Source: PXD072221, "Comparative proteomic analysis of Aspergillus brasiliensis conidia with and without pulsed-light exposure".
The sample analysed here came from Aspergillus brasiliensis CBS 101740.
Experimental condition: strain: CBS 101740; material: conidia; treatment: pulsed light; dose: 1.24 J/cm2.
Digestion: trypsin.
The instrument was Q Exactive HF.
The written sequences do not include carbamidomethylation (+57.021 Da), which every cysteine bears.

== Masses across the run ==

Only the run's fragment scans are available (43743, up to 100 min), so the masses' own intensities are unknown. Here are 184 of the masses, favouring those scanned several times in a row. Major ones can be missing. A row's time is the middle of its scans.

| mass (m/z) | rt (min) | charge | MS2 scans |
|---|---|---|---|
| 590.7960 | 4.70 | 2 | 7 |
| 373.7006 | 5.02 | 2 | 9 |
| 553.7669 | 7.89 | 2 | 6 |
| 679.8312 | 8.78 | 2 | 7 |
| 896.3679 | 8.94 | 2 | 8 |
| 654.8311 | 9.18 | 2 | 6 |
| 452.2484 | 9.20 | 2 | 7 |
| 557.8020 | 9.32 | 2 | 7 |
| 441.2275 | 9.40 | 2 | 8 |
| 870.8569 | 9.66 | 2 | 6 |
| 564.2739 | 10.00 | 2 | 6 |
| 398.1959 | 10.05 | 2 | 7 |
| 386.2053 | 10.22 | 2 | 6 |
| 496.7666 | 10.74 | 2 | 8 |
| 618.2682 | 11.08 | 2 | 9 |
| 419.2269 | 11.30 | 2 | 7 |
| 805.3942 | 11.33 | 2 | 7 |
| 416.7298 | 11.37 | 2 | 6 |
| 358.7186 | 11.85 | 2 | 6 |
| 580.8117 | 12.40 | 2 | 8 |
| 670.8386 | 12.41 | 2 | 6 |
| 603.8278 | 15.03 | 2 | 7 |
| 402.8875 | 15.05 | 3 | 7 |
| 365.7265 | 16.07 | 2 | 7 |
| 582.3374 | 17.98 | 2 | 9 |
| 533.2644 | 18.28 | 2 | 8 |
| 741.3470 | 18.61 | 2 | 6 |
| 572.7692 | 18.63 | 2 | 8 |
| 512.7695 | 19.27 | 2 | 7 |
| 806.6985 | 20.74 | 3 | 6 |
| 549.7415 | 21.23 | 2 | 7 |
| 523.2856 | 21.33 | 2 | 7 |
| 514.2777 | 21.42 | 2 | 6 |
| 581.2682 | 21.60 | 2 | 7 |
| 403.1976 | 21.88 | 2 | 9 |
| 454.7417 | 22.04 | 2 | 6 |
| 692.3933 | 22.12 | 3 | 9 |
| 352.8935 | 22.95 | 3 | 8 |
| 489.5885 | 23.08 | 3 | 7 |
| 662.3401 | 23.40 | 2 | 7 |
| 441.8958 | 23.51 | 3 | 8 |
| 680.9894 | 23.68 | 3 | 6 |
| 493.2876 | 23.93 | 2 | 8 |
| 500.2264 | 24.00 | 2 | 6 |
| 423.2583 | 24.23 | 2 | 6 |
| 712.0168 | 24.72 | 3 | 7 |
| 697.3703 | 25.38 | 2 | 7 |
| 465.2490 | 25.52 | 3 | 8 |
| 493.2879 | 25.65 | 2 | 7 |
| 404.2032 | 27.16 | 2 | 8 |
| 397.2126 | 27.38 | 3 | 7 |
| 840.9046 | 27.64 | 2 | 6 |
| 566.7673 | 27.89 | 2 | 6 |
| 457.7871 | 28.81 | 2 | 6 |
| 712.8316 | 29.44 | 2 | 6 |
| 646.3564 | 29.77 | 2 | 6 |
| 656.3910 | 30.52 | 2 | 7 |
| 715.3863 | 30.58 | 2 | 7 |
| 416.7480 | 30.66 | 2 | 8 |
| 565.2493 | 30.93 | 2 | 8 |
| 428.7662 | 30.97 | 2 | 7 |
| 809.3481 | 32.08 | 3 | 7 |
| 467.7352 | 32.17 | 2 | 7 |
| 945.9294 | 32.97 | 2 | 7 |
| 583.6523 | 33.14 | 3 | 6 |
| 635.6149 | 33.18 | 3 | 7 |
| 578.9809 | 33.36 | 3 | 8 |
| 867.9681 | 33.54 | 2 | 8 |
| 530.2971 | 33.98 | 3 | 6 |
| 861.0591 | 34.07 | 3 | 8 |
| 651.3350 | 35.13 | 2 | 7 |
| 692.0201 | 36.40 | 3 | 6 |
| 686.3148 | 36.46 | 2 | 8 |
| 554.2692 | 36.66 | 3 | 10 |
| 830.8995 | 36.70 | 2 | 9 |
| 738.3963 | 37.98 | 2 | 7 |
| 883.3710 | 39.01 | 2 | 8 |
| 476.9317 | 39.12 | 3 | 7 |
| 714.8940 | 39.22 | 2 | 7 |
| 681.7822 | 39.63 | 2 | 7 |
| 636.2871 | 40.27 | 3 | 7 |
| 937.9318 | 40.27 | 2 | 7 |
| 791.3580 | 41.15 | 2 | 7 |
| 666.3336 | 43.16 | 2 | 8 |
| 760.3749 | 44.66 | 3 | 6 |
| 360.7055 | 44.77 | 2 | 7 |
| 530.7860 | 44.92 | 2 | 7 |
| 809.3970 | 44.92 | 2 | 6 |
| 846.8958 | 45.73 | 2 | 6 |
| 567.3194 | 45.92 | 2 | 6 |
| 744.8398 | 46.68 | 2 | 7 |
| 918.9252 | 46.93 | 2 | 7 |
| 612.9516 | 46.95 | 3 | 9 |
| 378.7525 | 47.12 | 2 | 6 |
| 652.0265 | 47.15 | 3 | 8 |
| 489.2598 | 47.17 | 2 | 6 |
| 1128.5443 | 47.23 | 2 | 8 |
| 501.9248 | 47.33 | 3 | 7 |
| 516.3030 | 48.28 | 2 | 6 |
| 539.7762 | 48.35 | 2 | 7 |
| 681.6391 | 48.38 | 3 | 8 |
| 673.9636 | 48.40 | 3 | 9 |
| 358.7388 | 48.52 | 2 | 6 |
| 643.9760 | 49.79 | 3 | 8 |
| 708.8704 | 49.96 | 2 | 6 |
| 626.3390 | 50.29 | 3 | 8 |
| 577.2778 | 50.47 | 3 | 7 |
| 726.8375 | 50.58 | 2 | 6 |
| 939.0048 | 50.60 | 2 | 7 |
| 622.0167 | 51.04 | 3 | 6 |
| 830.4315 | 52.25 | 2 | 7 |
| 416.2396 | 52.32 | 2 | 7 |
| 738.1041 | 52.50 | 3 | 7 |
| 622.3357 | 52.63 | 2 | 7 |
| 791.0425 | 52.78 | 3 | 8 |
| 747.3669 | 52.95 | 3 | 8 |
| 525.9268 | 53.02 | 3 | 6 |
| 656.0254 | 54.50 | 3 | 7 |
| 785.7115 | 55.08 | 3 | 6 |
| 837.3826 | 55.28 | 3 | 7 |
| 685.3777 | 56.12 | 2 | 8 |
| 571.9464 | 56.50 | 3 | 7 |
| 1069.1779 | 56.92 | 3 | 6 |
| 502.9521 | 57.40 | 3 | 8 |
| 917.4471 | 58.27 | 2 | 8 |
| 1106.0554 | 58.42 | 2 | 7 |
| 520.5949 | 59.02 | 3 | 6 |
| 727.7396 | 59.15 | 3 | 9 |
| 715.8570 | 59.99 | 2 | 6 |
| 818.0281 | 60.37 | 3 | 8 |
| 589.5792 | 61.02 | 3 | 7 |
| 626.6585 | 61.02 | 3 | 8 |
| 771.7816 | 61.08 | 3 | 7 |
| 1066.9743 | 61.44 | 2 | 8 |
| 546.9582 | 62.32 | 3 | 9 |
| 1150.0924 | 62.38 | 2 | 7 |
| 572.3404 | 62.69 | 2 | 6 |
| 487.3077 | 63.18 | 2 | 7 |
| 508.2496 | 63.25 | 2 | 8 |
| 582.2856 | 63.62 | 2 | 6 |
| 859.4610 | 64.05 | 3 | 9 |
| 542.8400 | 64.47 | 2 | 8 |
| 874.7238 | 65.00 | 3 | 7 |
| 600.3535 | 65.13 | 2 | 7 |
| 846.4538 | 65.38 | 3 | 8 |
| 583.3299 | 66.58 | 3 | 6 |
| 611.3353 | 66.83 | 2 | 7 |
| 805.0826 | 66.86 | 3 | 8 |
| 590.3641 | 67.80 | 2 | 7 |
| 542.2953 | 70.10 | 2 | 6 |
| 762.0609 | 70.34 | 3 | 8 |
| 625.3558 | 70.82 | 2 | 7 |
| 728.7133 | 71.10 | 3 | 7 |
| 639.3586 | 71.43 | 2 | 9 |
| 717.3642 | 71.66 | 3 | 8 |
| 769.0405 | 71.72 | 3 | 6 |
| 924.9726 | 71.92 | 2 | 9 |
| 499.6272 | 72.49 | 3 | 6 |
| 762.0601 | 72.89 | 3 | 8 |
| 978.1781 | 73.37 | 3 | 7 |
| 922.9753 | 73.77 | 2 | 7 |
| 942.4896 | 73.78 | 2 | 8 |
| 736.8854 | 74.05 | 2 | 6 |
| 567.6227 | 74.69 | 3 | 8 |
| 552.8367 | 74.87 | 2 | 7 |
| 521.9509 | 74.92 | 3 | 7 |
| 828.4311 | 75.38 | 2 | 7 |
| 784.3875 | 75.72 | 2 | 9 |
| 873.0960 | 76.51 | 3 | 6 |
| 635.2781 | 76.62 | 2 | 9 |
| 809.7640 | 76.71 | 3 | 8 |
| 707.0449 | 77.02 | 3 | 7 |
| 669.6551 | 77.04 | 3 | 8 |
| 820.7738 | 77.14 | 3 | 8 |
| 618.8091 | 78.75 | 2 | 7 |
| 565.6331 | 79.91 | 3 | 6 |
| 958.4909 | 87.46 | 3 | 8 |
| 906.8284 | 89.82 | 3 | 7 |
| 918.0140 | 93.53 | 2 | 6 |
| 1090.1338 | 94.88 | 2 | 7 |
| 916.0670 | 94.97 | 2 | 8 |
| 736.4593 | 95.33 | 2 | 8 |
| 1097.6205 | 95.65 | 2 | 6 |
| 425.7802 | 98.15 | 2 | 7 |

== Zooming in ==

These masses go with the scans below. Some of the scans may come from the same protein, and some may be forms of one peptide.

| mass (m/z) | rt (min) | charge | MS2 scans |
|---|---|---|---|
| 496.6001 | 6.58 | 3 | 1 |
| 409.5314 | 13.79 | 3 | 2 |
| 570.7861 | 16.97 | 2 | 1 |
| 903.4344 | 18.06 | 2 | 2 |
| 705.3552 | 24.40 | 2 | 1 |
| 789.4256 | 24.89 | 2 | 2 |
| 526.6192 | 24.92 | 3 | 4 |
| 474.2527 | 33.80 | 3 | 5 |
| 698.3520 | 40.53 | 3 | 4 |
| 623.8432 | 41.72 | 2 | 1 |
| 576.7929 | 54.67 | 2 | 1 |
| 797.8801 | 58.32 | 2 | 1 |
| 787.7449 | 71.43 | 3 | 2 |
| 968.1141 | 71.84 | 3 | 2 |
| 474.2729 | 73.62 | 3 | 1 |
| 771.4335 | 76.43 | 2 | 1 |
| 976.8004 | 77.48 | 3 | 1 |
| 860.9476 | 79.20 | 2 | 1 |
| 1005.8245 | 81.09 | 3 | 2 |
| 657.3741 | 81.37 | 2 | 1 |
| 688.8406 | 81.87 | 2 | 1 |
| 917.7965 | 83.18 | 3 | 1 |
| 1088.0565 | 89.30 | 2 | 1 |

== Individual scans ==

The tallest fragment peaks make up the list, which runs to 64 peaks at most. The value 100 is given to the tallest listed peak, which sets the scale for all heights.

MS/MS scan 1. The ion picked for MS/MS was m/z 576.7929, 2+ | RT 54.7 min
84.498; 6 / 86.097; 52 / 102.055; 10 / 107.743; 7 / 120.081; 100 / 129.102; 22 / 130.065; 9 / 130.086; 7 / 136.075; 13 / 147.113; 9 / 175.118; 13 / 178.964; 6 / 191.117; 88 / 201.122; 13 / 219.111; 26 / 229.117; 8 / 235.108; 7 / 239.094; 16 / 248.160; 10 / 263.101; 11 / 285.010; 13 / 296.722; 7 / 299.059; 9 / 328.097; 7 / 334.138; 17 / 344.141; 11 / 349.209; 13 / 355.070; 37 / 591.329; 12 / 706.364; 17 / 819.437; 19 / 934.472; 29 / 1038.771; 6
Putative peptide: AFDLDLETTK
ID confidence: firm, 99%
From: Glucose-methanol-choline oxidoreductase N-terminal domain-containing protein (ASPBRDRAFT_197368, A0A1L9UG76)
Ion assignments: 86.097 = immonium L/I, 102.055 = immonium E, 120.081 = immonium F, 129.102 = y_1-H2O, 130.086 = y_1-NH3, 147.113 = y_1, 191.117 = a_2, 201.122 = DL-CO internal, 219.111 = b_2, 229.117 = DL internal, 235.108 = FD-CO internal, 248.160 = y_2, 263.101 = FD internal, 334.138 = b_3, 349.209 = y_3, 591.329 = y_5, 706.364 = y_6, 819.437 = y_7, 934.472 = y_8

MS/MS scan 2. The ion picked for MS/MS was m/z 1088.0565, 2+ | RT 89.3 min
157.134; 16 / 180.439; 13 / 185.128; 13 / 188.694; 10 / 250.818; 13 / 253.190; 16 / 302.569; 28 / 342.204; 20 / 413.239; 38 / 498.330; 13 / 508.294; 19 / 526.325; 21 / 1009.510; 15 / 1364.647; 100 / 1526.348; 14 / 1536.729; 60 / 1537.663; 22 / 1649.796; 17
Putative peptide: AILDLIGDPEELWSDYGIR
ID confidence: good, 90%
From: Mannosyl-oligosaccharide glucosidase (ASPBRDRAFT_131651, A0A1L9UC48)
Ion assignments: 157.134 = a_2, 185.128 = b_2, 342.204 = ILD internal, 413.239 = b_4, 498.330 = a_5, 508.294 = y_4, 526.325 = b_5, 1009.510 = y_8, 1364.647 = y_11, 1649.796 = y_14

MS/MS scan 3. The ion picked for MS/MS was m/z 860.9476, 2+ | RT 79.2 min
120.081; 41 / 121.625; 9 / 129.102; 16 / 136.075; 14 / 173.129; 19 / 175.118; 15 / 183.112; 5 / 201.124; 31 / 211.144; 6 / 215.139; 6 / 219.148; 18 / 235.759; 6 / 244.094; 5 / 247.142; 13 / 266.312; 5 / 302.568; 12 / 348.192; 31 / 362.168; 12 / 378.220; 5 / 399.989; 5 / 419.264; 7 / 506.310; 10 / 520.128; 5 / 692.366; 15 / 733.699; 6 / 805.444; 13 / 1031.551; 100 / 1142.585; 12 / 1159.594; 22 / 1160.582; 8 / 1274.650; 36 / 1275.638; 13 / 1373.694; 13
Putative peptide: SIFVDQPELGEAFIR
ID confidence: firm, 99%
From: Mannosyl-oligosaccharide glucosidase (ASPBRDRAFT_131651, A0A1L9UC48)
Ion assignments: 120.081 = immonium F, 173.129 = a_2, 175.118 = y_1, 183.112 = b_2-H2O, 201.124 = b_2, 219.148 = FV-CO internal, 244.094 = DQ internal, 247.142 = FV internal, 348.192 = b_3, 362.168 = FVD internal, 506.310 = y_4, 692.366 = y_6, 805.444 = y_7, 1031.551 = y_9, 1142.585 = y_10-NH3, 1159.594 = y_10, 1274.650 = y_11, 1373.694 = y_12

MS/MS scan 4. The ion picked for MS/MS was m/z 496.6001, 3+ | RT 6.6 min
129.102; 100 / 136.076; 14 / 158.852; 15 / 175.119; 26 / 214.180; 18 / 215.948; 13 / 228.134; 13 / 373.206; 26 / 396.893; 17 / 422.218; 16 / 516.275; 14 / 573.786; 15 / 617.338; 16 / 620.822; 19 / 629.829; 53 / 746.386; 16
Putative peptide: not identified

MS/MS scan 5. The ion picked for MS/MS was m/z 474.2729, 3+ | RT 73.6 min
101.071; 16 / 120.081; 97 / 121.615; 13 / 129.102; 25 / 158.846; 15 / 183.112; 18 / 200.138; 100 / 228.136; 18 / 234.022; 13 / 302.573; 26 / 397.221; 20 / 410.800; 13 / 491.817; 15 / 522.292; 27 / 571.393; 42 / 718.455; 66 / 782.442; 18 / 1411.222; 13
Putative peptide: KNPGLQFLDFLK as its M+1 isotope
ID confidence: good, 90%
From: BTB domain-containing protein (ASPBRDRAFT_34341, A0A1L9U7A0)
Ion assignments: 101.071 = immonium Q, 120.081 = immonium F, 129.102 = y_1-H2O, 397.221 = b_4, 522.292 = y_4, 782.442 = y_6

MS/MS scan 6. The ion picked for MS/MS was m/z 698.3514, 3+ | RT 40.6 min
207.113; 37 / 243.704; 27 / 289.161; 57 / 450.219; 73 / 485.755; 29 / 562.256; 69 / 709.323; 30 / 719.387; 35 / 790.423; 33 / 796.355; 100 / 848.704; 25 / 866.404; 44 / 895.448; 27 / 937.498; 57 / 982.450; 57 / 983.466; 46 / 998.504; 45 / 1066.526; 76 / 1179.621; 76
Putative peptide: KFVGHTNDVLSVSFSADNR
ID confidence: good, 90%
From: Uncharacterized protein (ASPBRDRAFT_39823, A0A1L9USF9)
Ion assignments: 289.161 = y_2, 450.219 = b_8^2, 562.256 = y_5, 709.323 = y_6, 796.355 = y_7, 982.450 = y_9, 998.504 = b_9

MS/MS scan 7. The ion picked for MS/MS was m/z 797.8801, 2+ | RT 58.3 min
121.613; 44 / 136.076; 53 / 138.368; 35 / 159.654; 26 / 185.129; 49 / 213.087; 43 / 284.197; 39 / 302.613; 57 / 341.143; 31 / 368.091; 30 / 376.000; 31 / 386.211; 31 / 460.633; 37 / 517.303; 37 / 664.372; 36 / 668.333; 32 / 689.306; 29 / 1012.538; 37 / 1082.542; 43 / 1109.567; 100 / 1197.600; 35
Putative peptide: not identified

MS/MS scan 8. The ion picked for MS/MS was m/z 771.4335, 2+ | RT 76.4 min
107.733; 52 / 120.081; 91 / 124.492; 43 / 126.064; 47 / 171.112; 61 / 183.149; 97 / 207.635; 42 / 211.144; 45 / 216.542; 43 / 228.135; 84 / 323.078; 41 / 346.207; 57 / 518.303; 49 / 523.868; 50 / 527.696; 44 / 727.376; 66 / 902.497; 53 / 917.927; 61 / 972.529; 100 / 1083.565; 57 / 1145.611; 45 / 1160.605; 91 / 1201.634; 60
Putative peptide: GLGLTQAEALLEAGAK
ID confidence: good, 90%
From: Short chain dehydrogenase (ASPBRDRAFT_55797, A0A1L9UHH4)
Ion assignments: 171.112 = b_2, 228.135 = b_3, 346.207 = y_4, 972.529 = y_10, 1083.565 = y_11-NH3, 1201.634 = y_12

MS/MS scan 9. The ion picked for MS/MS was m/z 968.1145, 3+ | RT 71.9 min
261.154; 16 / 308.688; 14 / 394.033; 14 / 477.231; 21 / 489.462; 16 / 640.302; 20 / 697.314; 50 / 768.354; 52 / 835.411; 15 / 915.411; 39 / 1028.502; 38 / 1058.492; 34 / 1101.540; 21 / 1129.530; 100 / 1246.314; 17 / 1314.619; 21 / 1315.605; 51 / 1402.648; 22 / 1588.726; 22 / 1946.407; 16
Putative peptide: SREPECVSLAWSADGQTLFAGYTDNK
ID confidence: good, 90%
From: Uncharacterized protein (ASPBRDRAFT_39823, A0A1L9USF9)
Ion assignments: 261.154 = y_2, 477.231 = y_4, 640.302 = y_5, 697.314 = y_6, 768.354 = y_7, 915.411 = y_8, 1028.502 = y_9, 1058.492 = b_9, 1101.540 = a_10, 1129.530 = b_10, 1314.619 = y_12, 1315.605 = b_11, 1402.648 = b_12, 1588.726 = b_14

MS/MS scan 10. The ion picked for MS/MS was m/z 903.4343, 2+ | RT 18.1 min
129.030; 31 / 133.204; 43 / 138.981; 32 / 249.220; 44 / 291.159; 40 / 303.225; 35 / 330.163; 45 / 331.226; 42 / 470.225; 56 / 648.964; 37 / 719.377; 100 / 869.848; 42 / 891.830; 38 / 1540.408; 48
Putative peptide: (ac)-STVSAQPTTGDTGTERR
ID confidence: tentative, 60%
From: Uncharacterized protein (ASPBRDRAFT_129606, A0A1L9UDM2), if the peptide is right
Ion assignments: 330.163 = b_3, 331.226 = y_2, 470.225 = b_5-H2O, 719.377 = y_6

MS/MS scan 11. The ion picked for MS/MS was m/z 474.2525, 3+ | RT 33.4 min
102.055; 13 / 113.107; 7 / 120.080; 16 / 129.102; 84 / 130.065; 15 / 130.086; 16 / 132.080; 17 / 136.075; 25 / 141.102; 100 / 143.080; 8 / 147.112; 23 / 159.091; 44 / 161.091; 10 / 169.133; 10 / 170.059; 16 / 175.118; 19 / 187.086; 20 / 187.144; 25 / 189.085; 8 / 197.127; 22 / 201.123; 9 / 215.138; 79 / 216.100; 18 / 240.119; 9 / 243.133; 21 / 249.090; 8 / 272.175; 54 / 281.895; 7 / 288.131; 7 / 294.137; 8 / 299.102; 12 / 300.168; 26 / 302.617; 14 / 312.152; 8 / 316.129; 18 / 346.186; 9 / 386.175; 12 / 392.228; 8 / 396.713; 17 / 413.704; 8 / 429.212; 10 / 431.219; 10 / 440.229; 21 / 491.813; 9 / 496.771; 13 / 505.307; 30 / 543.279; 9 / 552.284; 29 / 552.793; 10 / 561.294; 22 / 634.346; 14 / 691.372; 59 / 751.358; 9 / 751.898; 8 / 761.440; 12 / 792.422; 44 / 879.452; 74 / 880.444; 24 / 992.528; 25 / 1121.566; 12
Putative peptide: LWELSTGETTRK
ID confidence: firm, 99%
From: Uncharacterized protein (ASPBRDRAFT_39823, A0A1L9USF9)
Ion assignments: 102.055 = immonium E, 129.102 = y_1-H2O, 130.086 = y_1-NH3, 147.112 = y_1, 159.091 = immonium W, 161.091 = ST-CO internal, 189.085 = ST internal, 201.123 = LS internal, 215.138 = EL-CO internal, 243.133 = EL internal, 272.175 = a_2, 288.131 = WE-CO internal, 300.168 = b_2, 316.129 = WE internal, 346.186 = y_6^2, 396.713 = y_7^2, 429.212 = b_3, 431.219 = y_8-H2O^2, 440.229 = y_8^2, 496.771 = y_9^2, 505.307 = y_4, 552.284 = y_10-H2O^2, 561.294 = y_10^2, 634.346 = y_5, 691.372 = y_6, 792.422 = y_7, 879.452 = y_8, 992.528 = y_9, 1121.566 = y_10

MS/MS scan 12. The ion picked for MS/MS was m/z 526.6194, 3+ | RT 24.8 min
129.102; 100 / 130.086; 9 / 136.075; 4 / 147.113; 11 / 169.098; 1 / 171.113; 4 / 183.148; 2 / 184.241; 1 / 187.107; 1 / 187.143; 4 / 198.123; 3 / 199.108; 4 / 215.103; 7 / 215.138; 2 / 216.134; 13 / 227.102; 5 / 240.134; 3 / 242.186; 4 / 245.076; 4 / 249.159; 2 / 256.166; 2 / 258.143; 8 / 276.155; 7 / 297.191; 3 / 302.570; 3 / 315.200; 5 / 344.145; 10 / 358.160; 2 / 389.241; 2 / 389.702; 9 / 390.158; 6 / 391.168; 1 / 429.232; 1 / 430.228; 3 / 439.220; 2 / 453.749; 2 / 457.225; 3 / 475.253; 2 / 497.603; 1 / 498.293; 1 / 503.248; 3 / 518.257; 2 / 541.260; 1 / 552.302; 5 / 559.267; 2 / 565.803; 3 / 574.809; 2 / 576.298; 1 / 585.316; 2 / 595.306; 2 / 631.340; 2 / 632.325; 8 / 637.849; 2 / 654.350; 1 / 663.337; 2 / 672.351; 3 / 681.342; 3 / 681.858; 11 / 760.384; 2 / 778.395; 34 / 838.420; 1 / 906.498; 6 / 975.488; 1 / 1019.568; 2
Putative peptide: SKVDELKPEYIEK
ID confidence: firm, 99%
From: Uncharacterized protein (ASPBRDRAFT_39823, A0A1L9USF9)
Ion assignments: 129.102 = y_1-H2O, 130.086 = y_1-NH3, 136.075 = immonium Y, 147.113 = y_1, 187.107 = VD-CO internal, 198.123 = b_2-H2O, 199.108 = b_2-NH3, 215.103 = VD internal, 216.134 = b_2, 227.102 = PE internal, 242.186 = LK internal, 245.076 = DE internal, 258.143 = y_2-H2O, 276.155 = y_2, 297.191 = b_3-H2O, 315.200 = b_3, 344.145 = VDE internal, 358.160 = DEL internal, 389.241 = y_3, 389.702 = y_6^2, 430.228 = b_4, 453.749 = y_7^2, 457.225 = VDEL internal, 497.603 = y_12^3, 503.248 = PEYI internal, 518.257 = KPEY internal, 541.260 = b_5-H2O, 552.302 = y_4, 559.267 = b_5, 565.803 = y_9-H2O^2, 574.809 = y_9^2, 595.306 = b_10^2, 632.325 = y_10^2, 654.350 = b_6-H2O, 663.337 = y_5-H2O, 672.351 = b_6, 681.342 = y_5, 681.858 = y_11^2, 760.384 = y_6-H2O, 778.395 = y_6, 906.498 = y_7, 1019.568 = y_8

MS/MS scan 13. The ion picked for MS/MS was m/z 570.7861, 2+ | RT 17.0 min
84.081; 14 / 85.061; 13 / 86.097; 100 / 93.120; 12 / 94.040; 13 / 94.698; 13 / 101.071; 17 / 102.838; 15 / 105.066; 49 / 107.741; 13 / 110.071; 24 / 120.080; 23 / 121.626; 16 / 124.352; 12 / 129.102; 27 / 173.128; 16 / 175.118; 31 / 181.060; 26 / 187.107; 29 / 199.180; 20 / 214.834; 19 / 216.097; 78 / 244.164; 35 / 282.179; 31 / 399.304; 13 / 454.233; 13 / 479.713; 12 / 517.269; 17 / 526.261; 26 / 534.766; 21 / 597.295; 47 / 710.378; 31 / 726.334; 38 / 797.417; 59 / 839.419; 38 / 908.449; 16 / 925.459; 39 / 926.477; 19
Putative peptide: SQQSLASTYR
ID confidence: firm, 99%
From: Aminotransferase class I/classII large domain-containing protein (ASPBRDRAFT_122243, A0A1L9UNE0)
Ion assignments: 86.097 = immonium L/I, 101.071 = immonium Q, 175.118 = y_1, 216.097 = b_2, 454.233 = y_8-H2O^2, 526.261 = y_4, 597.295 = y_5, 710.378 = y_6, 797.417 = y_7, 908.449 = y_8-NH3, 925.459 = y_8

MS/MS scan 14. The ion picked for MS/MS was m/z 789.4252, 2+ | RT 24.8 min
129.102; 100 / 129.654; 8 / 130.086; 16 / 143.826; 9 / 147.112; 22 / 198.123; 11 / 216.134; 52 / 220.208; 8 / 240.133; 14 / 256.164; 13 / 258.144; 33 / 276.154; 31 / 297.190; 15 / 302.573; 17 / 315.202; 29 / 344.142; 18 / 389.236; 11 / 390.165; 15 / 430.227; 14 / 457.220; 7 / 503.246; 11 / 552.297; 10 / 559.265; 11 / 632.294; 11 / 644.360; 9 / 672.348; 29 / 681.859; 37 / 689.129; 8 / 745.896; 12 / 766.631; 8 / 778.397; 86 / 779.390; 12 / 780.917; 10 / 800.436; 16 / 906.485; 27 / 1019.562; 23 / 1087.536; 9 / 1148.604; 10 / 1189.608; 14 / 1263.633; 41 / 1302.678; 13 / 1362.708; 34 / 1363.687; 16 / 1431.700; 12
The same neutral mass as scan 12, in a different charge state and at about the same time. The peaks in common include scan 12's y_1, y_2, y_3, y_4, y_6, y_7, y_8 and y_11^2.
Putative peptide: SKVDELKPEYIEK
ID confidence: firm, 99%
From: Uncharacterized protein (ASPBRDRAFT_39823, A0A1L9USF9)
Ion assignments: 129.102 = y_1-H2O, 130.086 = y_1-NH3, 147.112 = y_1, 198.123 = b_2-H2O, 216.134 = b_2, 258.144 = y_2-H2O, 276.154 = y_2, 297.190 = b_3-H2O, 315.202 = b_3, 344.142 = VDE internal, 389.236 = y_3, 390.165 = PEY internal, 430.227 = b_4, 503.246 = PEYI internal, 552.297 = y_4, 559.265 = b_5, 644.360 = a_6, 672.348 = b_6, 681.859 = y_11^2, 745.896 = y_12^2, 778.397 = y_6, 780.917 = precursor-NH3^2, 800.436 = b_7, 906.485 = y_7, 1019.562 = y_8, 1148.604 = y_9, 1189.608 = b_10, 1263.633 = y_10, 1302.678 = b_11, 1362.708 = y_11, 1431.700 = b_12

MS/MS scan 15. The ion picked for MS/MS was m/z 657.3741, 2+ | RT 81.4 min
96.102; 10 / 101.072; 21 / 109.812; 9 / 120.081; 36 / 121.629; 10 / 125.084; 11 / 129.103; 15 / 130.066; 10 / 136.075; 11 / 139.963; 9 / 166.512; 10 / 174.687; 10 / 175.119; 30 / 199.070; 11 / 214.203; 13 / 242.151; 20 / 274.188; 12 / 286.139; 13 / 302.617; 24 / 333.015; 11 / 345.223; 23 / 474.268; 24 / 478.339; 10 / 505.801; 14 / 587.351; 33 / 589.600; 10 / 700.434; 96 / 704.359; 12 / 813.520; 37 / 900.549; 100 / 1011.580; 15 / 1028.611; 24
Putative peptide: GDLQSILLEAVR
ID confidence: firm, 99%
From: FAD-binding domain-containing protein (ASPBRDRAFT_70072, A0A1L9U2S0)
Ion assignments: 101.072 = immonium Q, 175.119 = y_1, 242.151 = LQ internal, 274.188 = y_2, 286.139 = b_3, 345.223 = y_3, 474.268 = y_4, 505.801 = y_9-H2O^2, 587.351 = y_5, 700.434 = y_6, 813.520 = y_7, 900.549 = y_8, 1011.580 = y_9-NH3, 1028.611 = y_9

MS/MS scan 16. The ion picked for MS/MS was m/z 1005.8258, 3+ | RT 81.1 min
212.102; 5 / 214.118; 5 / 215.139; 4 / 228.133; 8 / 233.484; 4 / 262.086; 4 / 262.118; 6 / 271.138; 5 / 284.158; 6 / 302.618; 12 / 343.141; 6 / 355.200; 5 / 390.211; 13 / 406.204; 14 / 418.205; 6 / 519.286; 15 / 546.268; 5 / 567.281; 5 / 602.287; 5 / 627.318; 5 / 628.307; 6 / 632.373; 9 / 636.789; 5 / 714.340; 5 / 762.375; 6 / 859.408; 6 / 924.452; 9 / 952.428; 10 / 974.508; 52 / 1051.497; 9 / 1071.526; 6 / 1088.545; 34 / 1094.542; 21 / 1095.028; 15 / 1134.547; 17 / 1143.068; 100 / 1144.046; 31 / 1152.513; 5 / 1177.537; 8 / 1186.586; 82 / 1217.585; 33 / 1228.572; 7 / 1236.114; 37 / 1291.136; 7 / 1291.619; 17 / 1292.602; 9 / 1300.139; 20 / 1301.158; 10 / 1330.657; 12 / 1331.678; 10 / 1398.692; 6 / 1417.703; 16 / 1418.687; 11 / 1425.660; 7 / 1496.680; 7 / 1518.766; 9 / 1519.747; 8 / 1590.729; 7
Putative peptide: GTLEGHNGWVTCLATSLENPNMLLSGSR as its M+1 isotope
ID confidence: good, 90%
From: Uncharacterized protein (ASPBRDRAFT_39823, A0A1L9USF9)
Ion assignments: 343.141 = PNM internal, 406.204 = y_4, 519.286 = y_5, 632.373 = y_6, 952.428 = b_9, 974.508 = y_9, 1051.497 = b_10, 1071.526 = y_10-NH3, 1088.545 = y_10, 1134.547 = b_11-H2O, 1217.585 = y_11, 1330.657 = y_12, 1417.703 = y_13, 1425.660 = b_13, 1496.680 = b_14, 1518.766 = y_14

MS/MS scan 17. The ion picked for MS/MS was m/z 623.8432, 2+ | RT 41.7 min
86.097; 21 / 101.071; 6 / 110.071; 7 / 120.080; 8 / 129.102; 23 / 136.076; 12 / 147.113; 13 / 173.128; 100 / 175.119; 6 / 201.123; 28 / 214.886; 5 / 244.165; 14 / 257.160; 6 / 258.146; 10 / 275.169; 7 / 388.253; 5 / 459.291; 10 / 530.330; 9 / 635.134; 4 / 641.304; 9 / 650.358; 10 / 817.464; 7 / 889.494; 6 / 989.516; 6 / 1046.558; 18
Putative peptide: TVGTATWAAIQK
ID confidence: firm, 99%
From: Uncharacterized protein (ASPBRDRAFT_129606, A0A1L9UDM2)
Ion assignments: 86.097 = immonium L/I, 101.071 = immonium Q, 129.102 = y_1-H2O, 147.113 = y_1, 173.128 = a_2, 201.123 = b_2, 257.160 = y_2-H2O, 258.146 = b_3, 275.169 = y_2, 388.253 = y_3, 459.291 = y_4, 530.330 = y_5, 817.464 = y_7, 1046.558 = y_10

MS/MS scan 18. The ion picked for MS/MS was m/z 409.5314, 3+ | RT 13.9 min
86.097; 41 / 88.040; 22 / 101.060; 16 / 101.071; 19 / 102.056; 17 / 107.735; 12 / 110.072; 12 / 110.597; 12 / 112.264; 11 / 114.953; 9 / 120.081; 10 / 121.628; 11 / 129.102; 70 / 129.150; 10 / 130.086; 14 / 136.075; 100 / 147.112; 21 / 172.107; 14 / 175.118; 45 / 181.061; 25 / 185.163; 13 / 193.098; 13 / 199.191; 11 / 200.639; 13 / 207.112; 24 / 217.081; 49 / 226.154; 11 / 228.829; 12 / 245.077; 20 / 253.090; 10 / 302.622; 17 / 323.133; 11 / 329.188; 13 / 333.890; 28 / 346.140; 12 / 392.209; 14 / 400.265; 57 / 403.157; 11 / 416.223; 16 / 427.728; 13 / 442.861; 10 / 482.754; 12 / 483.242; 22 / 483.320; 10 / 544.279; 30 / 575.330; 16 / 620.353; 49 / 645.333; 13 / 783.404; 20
Putative peptide: DEQAYGYPKR
ID confidence: firm, 99%
From: Uncharacterized protein (ASPBRDRAFT_39823, A0A1L9USF9)
Ion assignments: 88.040 = a_1, 101.071 = immonium Q, 102.056 = immonium E, 136.075 = immonium Y, 175.118 = y_1, 200.639 = y_3^2, 217.081 = a_2, 226.154 = PK internal, 245.077 = b_2, 392.209 = y_6^2, 400.265 = y_3, 427.728 = y_7^2, 483.242 = y_8-NH3^2, 620.353 = y_5, 783.404 = y_6

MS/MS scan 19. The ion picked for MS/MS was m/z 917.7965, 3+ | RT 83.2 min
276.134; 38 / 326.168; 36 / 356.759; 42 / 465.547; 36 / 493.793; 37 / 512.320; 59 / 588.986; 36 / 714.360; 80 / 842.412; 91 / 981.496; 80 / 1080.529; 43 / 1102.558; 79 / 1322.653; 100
Putative peptide: RLELPEENVEAFGYFLQFQYTR as its M+2 isotope
ID confidence: good, 90%
From: BTB domain-containing protein (ASPBRDRAFT_34341, A0A1L9U7A0)
Ion assignments: 276.134 = QF internal, 512.320 = b_4, 714.360 = y_5, 842.412 = y_6, 981.496 = b_8, 1102.558 = y_8, 1322.653 = y_10

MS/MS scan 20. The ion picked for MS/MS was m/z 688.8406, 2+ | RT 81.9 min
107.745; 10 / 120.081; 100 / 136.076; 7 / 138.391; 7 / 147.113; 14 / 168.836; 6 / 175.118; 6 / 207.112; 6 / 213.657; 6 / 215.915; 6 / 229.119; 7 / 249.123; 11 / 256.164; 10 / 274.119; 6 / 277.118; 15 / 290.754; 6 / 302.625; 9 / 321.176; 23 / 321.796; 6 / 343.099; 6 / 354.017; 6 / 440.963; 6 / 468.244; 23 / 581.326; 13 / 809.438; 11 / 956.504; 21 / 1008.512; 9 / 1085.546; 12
Putative peptide: GSFEFDILFSSK
ID confidence: firm, 99%
From: Mannosyl-oligosaccharide glucosidase (ASPBRDRAFT_131651, A0A1L9UC48)
Ion assignments: 120.081 = immonium F, 147.113 = y_1, 229.119 = DI internal, 249.123 = FE-CO internal, 274.119 = b_3-H2O, 277.118 = FE internal, 321.176 = y_3, 468.244 = y_4, 581.326 = y_5, 809.438 = y_7, 956.504 = y_8, 1085.546 = y_9

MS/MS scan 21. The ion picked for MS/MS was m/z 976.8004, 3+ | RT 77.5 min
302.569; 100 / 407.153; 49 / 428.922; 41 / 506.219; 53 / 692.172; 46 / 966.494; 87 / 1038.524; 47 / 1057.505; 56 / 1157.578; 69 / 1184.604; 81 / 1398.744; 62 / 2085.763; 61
Putative peptide: EPECVSLAWSADGQTLFAGYTDNKIR
ID confidence: tentative, 60%
From: Uncharacterized protein (ASPBRDRAFT_39823, A0A1L9USF9), if the peptide is right
Ion assignments: 966.494 = y_8, 1057.505 = y_19^2, 1157.578 = y_21^2, 1184.604 = y_10, 1398.744 = y_12

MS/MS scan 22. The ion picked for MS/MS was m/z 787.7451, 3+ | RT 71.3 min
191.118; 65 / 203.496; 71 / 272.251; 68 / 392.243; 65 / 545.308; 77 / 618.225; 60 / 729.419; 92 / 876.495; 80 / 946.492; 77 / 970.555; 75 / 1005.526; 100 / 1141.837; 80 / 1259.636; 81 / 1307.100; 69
Putative peptide: VYALDRLDEPSPEFAIIQER
ID confidence: good, 90%
From: Short chain dehydrogenase (ASPBRDRAFT_55797, A0A1L9UHH4)
Ion assignments: 545.308 = y_4, 729.419 = y_6, 876.495 = y_7, 946.492 = b_8, 1005.526 = y_8, 1259.636 = b_11

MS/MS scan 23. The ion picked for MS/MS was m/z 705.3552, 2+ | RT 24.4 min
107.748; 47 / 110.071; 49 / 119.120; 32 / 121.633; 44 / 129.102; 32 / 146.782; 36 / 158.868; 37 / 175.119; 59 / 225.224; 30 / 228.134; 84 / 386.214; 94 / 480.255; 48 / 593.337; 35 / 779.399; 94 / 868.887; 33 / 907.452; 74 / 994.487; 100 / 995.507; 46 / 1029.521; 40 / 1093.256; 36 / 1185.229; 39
Putative peptide: INSTSQGEIAYAR
ID confidence: firm, 99%
From: BTB domain-containing protein (ASPBRDRAFT_34341, A0A1L9U7A0)
Ion assignments: 175.119 = y_1, 228.134 = b_2, 480.255 = y_4, 593.337 = y_5, 779.399 = y_7, 907.452 = y_8, 994.487 = y_9

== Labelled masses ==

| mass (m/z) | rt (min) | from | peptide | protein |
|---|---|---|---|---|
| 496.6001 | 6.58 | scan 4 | not assigned | - |
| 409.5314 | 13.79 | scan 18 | DEQAYGYPKR | Uncharacterized protein (A0A1L9USF9) |
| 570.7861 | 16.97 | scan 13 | SQQSLASTYR | Aminotransferase class I/classII large domain-containing protein (A0A1L9UNE0) |
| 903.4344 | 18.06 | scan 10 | (ac)-STVSAQPTTGDTGTERR (uncertain) | Uncharacterized protein (A0A1L9UDM2), if the peptide is right |
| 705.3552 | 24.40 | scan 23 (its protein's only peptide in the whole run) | INSTSQGEIAYAR | BTB domain-containing protein (A0A1L9U7A0) (rests on one peptide) |
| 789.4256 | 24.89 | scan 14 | SKVDELKPEYIEK | Uncharacterized protein (A0A1L9USF9) |
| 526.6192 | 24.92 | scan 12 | SKVDELKPEYIEK | Uncharacterized protein (A0A1L9USF9) |
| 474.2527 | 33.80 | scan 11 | LWELSTGETTRK | Uncharacterized protein (A0A1L9USF9) |
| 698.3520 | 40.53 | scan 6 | KFVGHTNDVLSVSFSADNR | Uncharacterized protein (A0A1L9USF9) |
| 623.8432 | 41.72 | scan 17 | TVGTATWAAIQK | Uncharacterized protein (A0A1L9UDM2) |
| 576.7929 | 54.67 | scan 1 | AFDLDLETTK | Glucose-methanol-choline oxidoreductase N-terminal domain-containing protein (A0A1L9UG76) |
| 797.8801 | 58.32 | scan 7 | not assigned | - |
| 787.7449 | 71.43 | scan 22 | VYALDRLDEPSPEFAIIQER | Short chain dehydrogenase (A0A1L9UHH4) |
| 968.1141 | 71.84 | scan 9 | SREPECVSLAWSADGQTLFAGYTDNK | Uncharacterized protein (A0A1L9USF9) |
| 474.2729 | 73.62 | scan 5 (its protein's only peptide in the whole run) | KNPGLQFLDFLK as its M+1 isotope | BTB domain-containing protein (A0A1L9U7A0) (rests on one peptide) |
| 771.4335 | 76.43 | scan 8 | GLGLTQAEALLEAGAK | Short chain dehydrogenase (A0A1L9UHH4) |
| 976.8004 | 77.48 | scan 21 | EPECVSLAWSADGQTLFAGYTDNKIR (uncertain) | Uncharacterized protein (A0A1L9USF9), if the peptide is right |
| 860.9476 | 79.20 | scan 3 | SIFVDQPELGEAFIR | Mannosyl-oligosaccharide glucosidase (A0A1L9UC48) |
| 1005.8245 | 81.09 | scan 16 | GTLEGHNGWVTCLATSLENPNMLLSGSR as its M+1 isotope | Uncharacterized protein (A0A1L9USF9) |
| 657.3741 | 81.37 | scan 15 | GDLQSILLEAVR | FAD-binding domain-containing protein (A0A1L9U2S0) |
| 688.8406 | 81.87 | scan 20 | GSFEFDILFSSK | Mannosyl-oligosaccharide glucosidase (A0A1L9UC48) |
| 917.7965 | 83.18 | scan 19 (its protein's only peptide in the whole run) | RLELPEENVEAFGYFLQFQYTR as its M+2 isotope | BTB domain-containing protein (A0A1L9U7A0) (rests on one peptide) |
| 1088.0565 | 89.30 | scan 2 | AILDLIGDPEELWSDYGIR | Mannosyl-oligosaccharide glucosidase (A0A1L9UC48) |

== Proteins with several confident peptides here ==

- Scans 2, 3 and 20: 3 peptides of Mannosyl-oligosaccharide glucosidase (ASPBRDRAFT_131651, A0A1L9UC48). These scans cover residues 292-303, 518-532 and 689-707 of its 822 residues.
- Scans 5, 19 and 23: 3 peptides of BTB domain-containing protein (ASPBRDRAFT_34341, A0A1L9U7A0). These scans cover residues 74-85, 129-150 and 206-218 of its 302 residues.
- Scans 6, 9, 11, 12, 14, 16 and 18: 6 peptides of Uncharacterized protein (ASPBRDRAFT_39823, A0A1L9USF9). These scans cover residues 9-36, 48-57, 89-118, 265-277 and 281-306 of its 316 residues. Scan 21 may belong here too.
- Scans 8 and 22: 2 peptides of Short chain dehydrogenase (ASPBRDRAFT_55797, A0A1L9UHH4). These scans cover residues 48-83 of its 289 residues.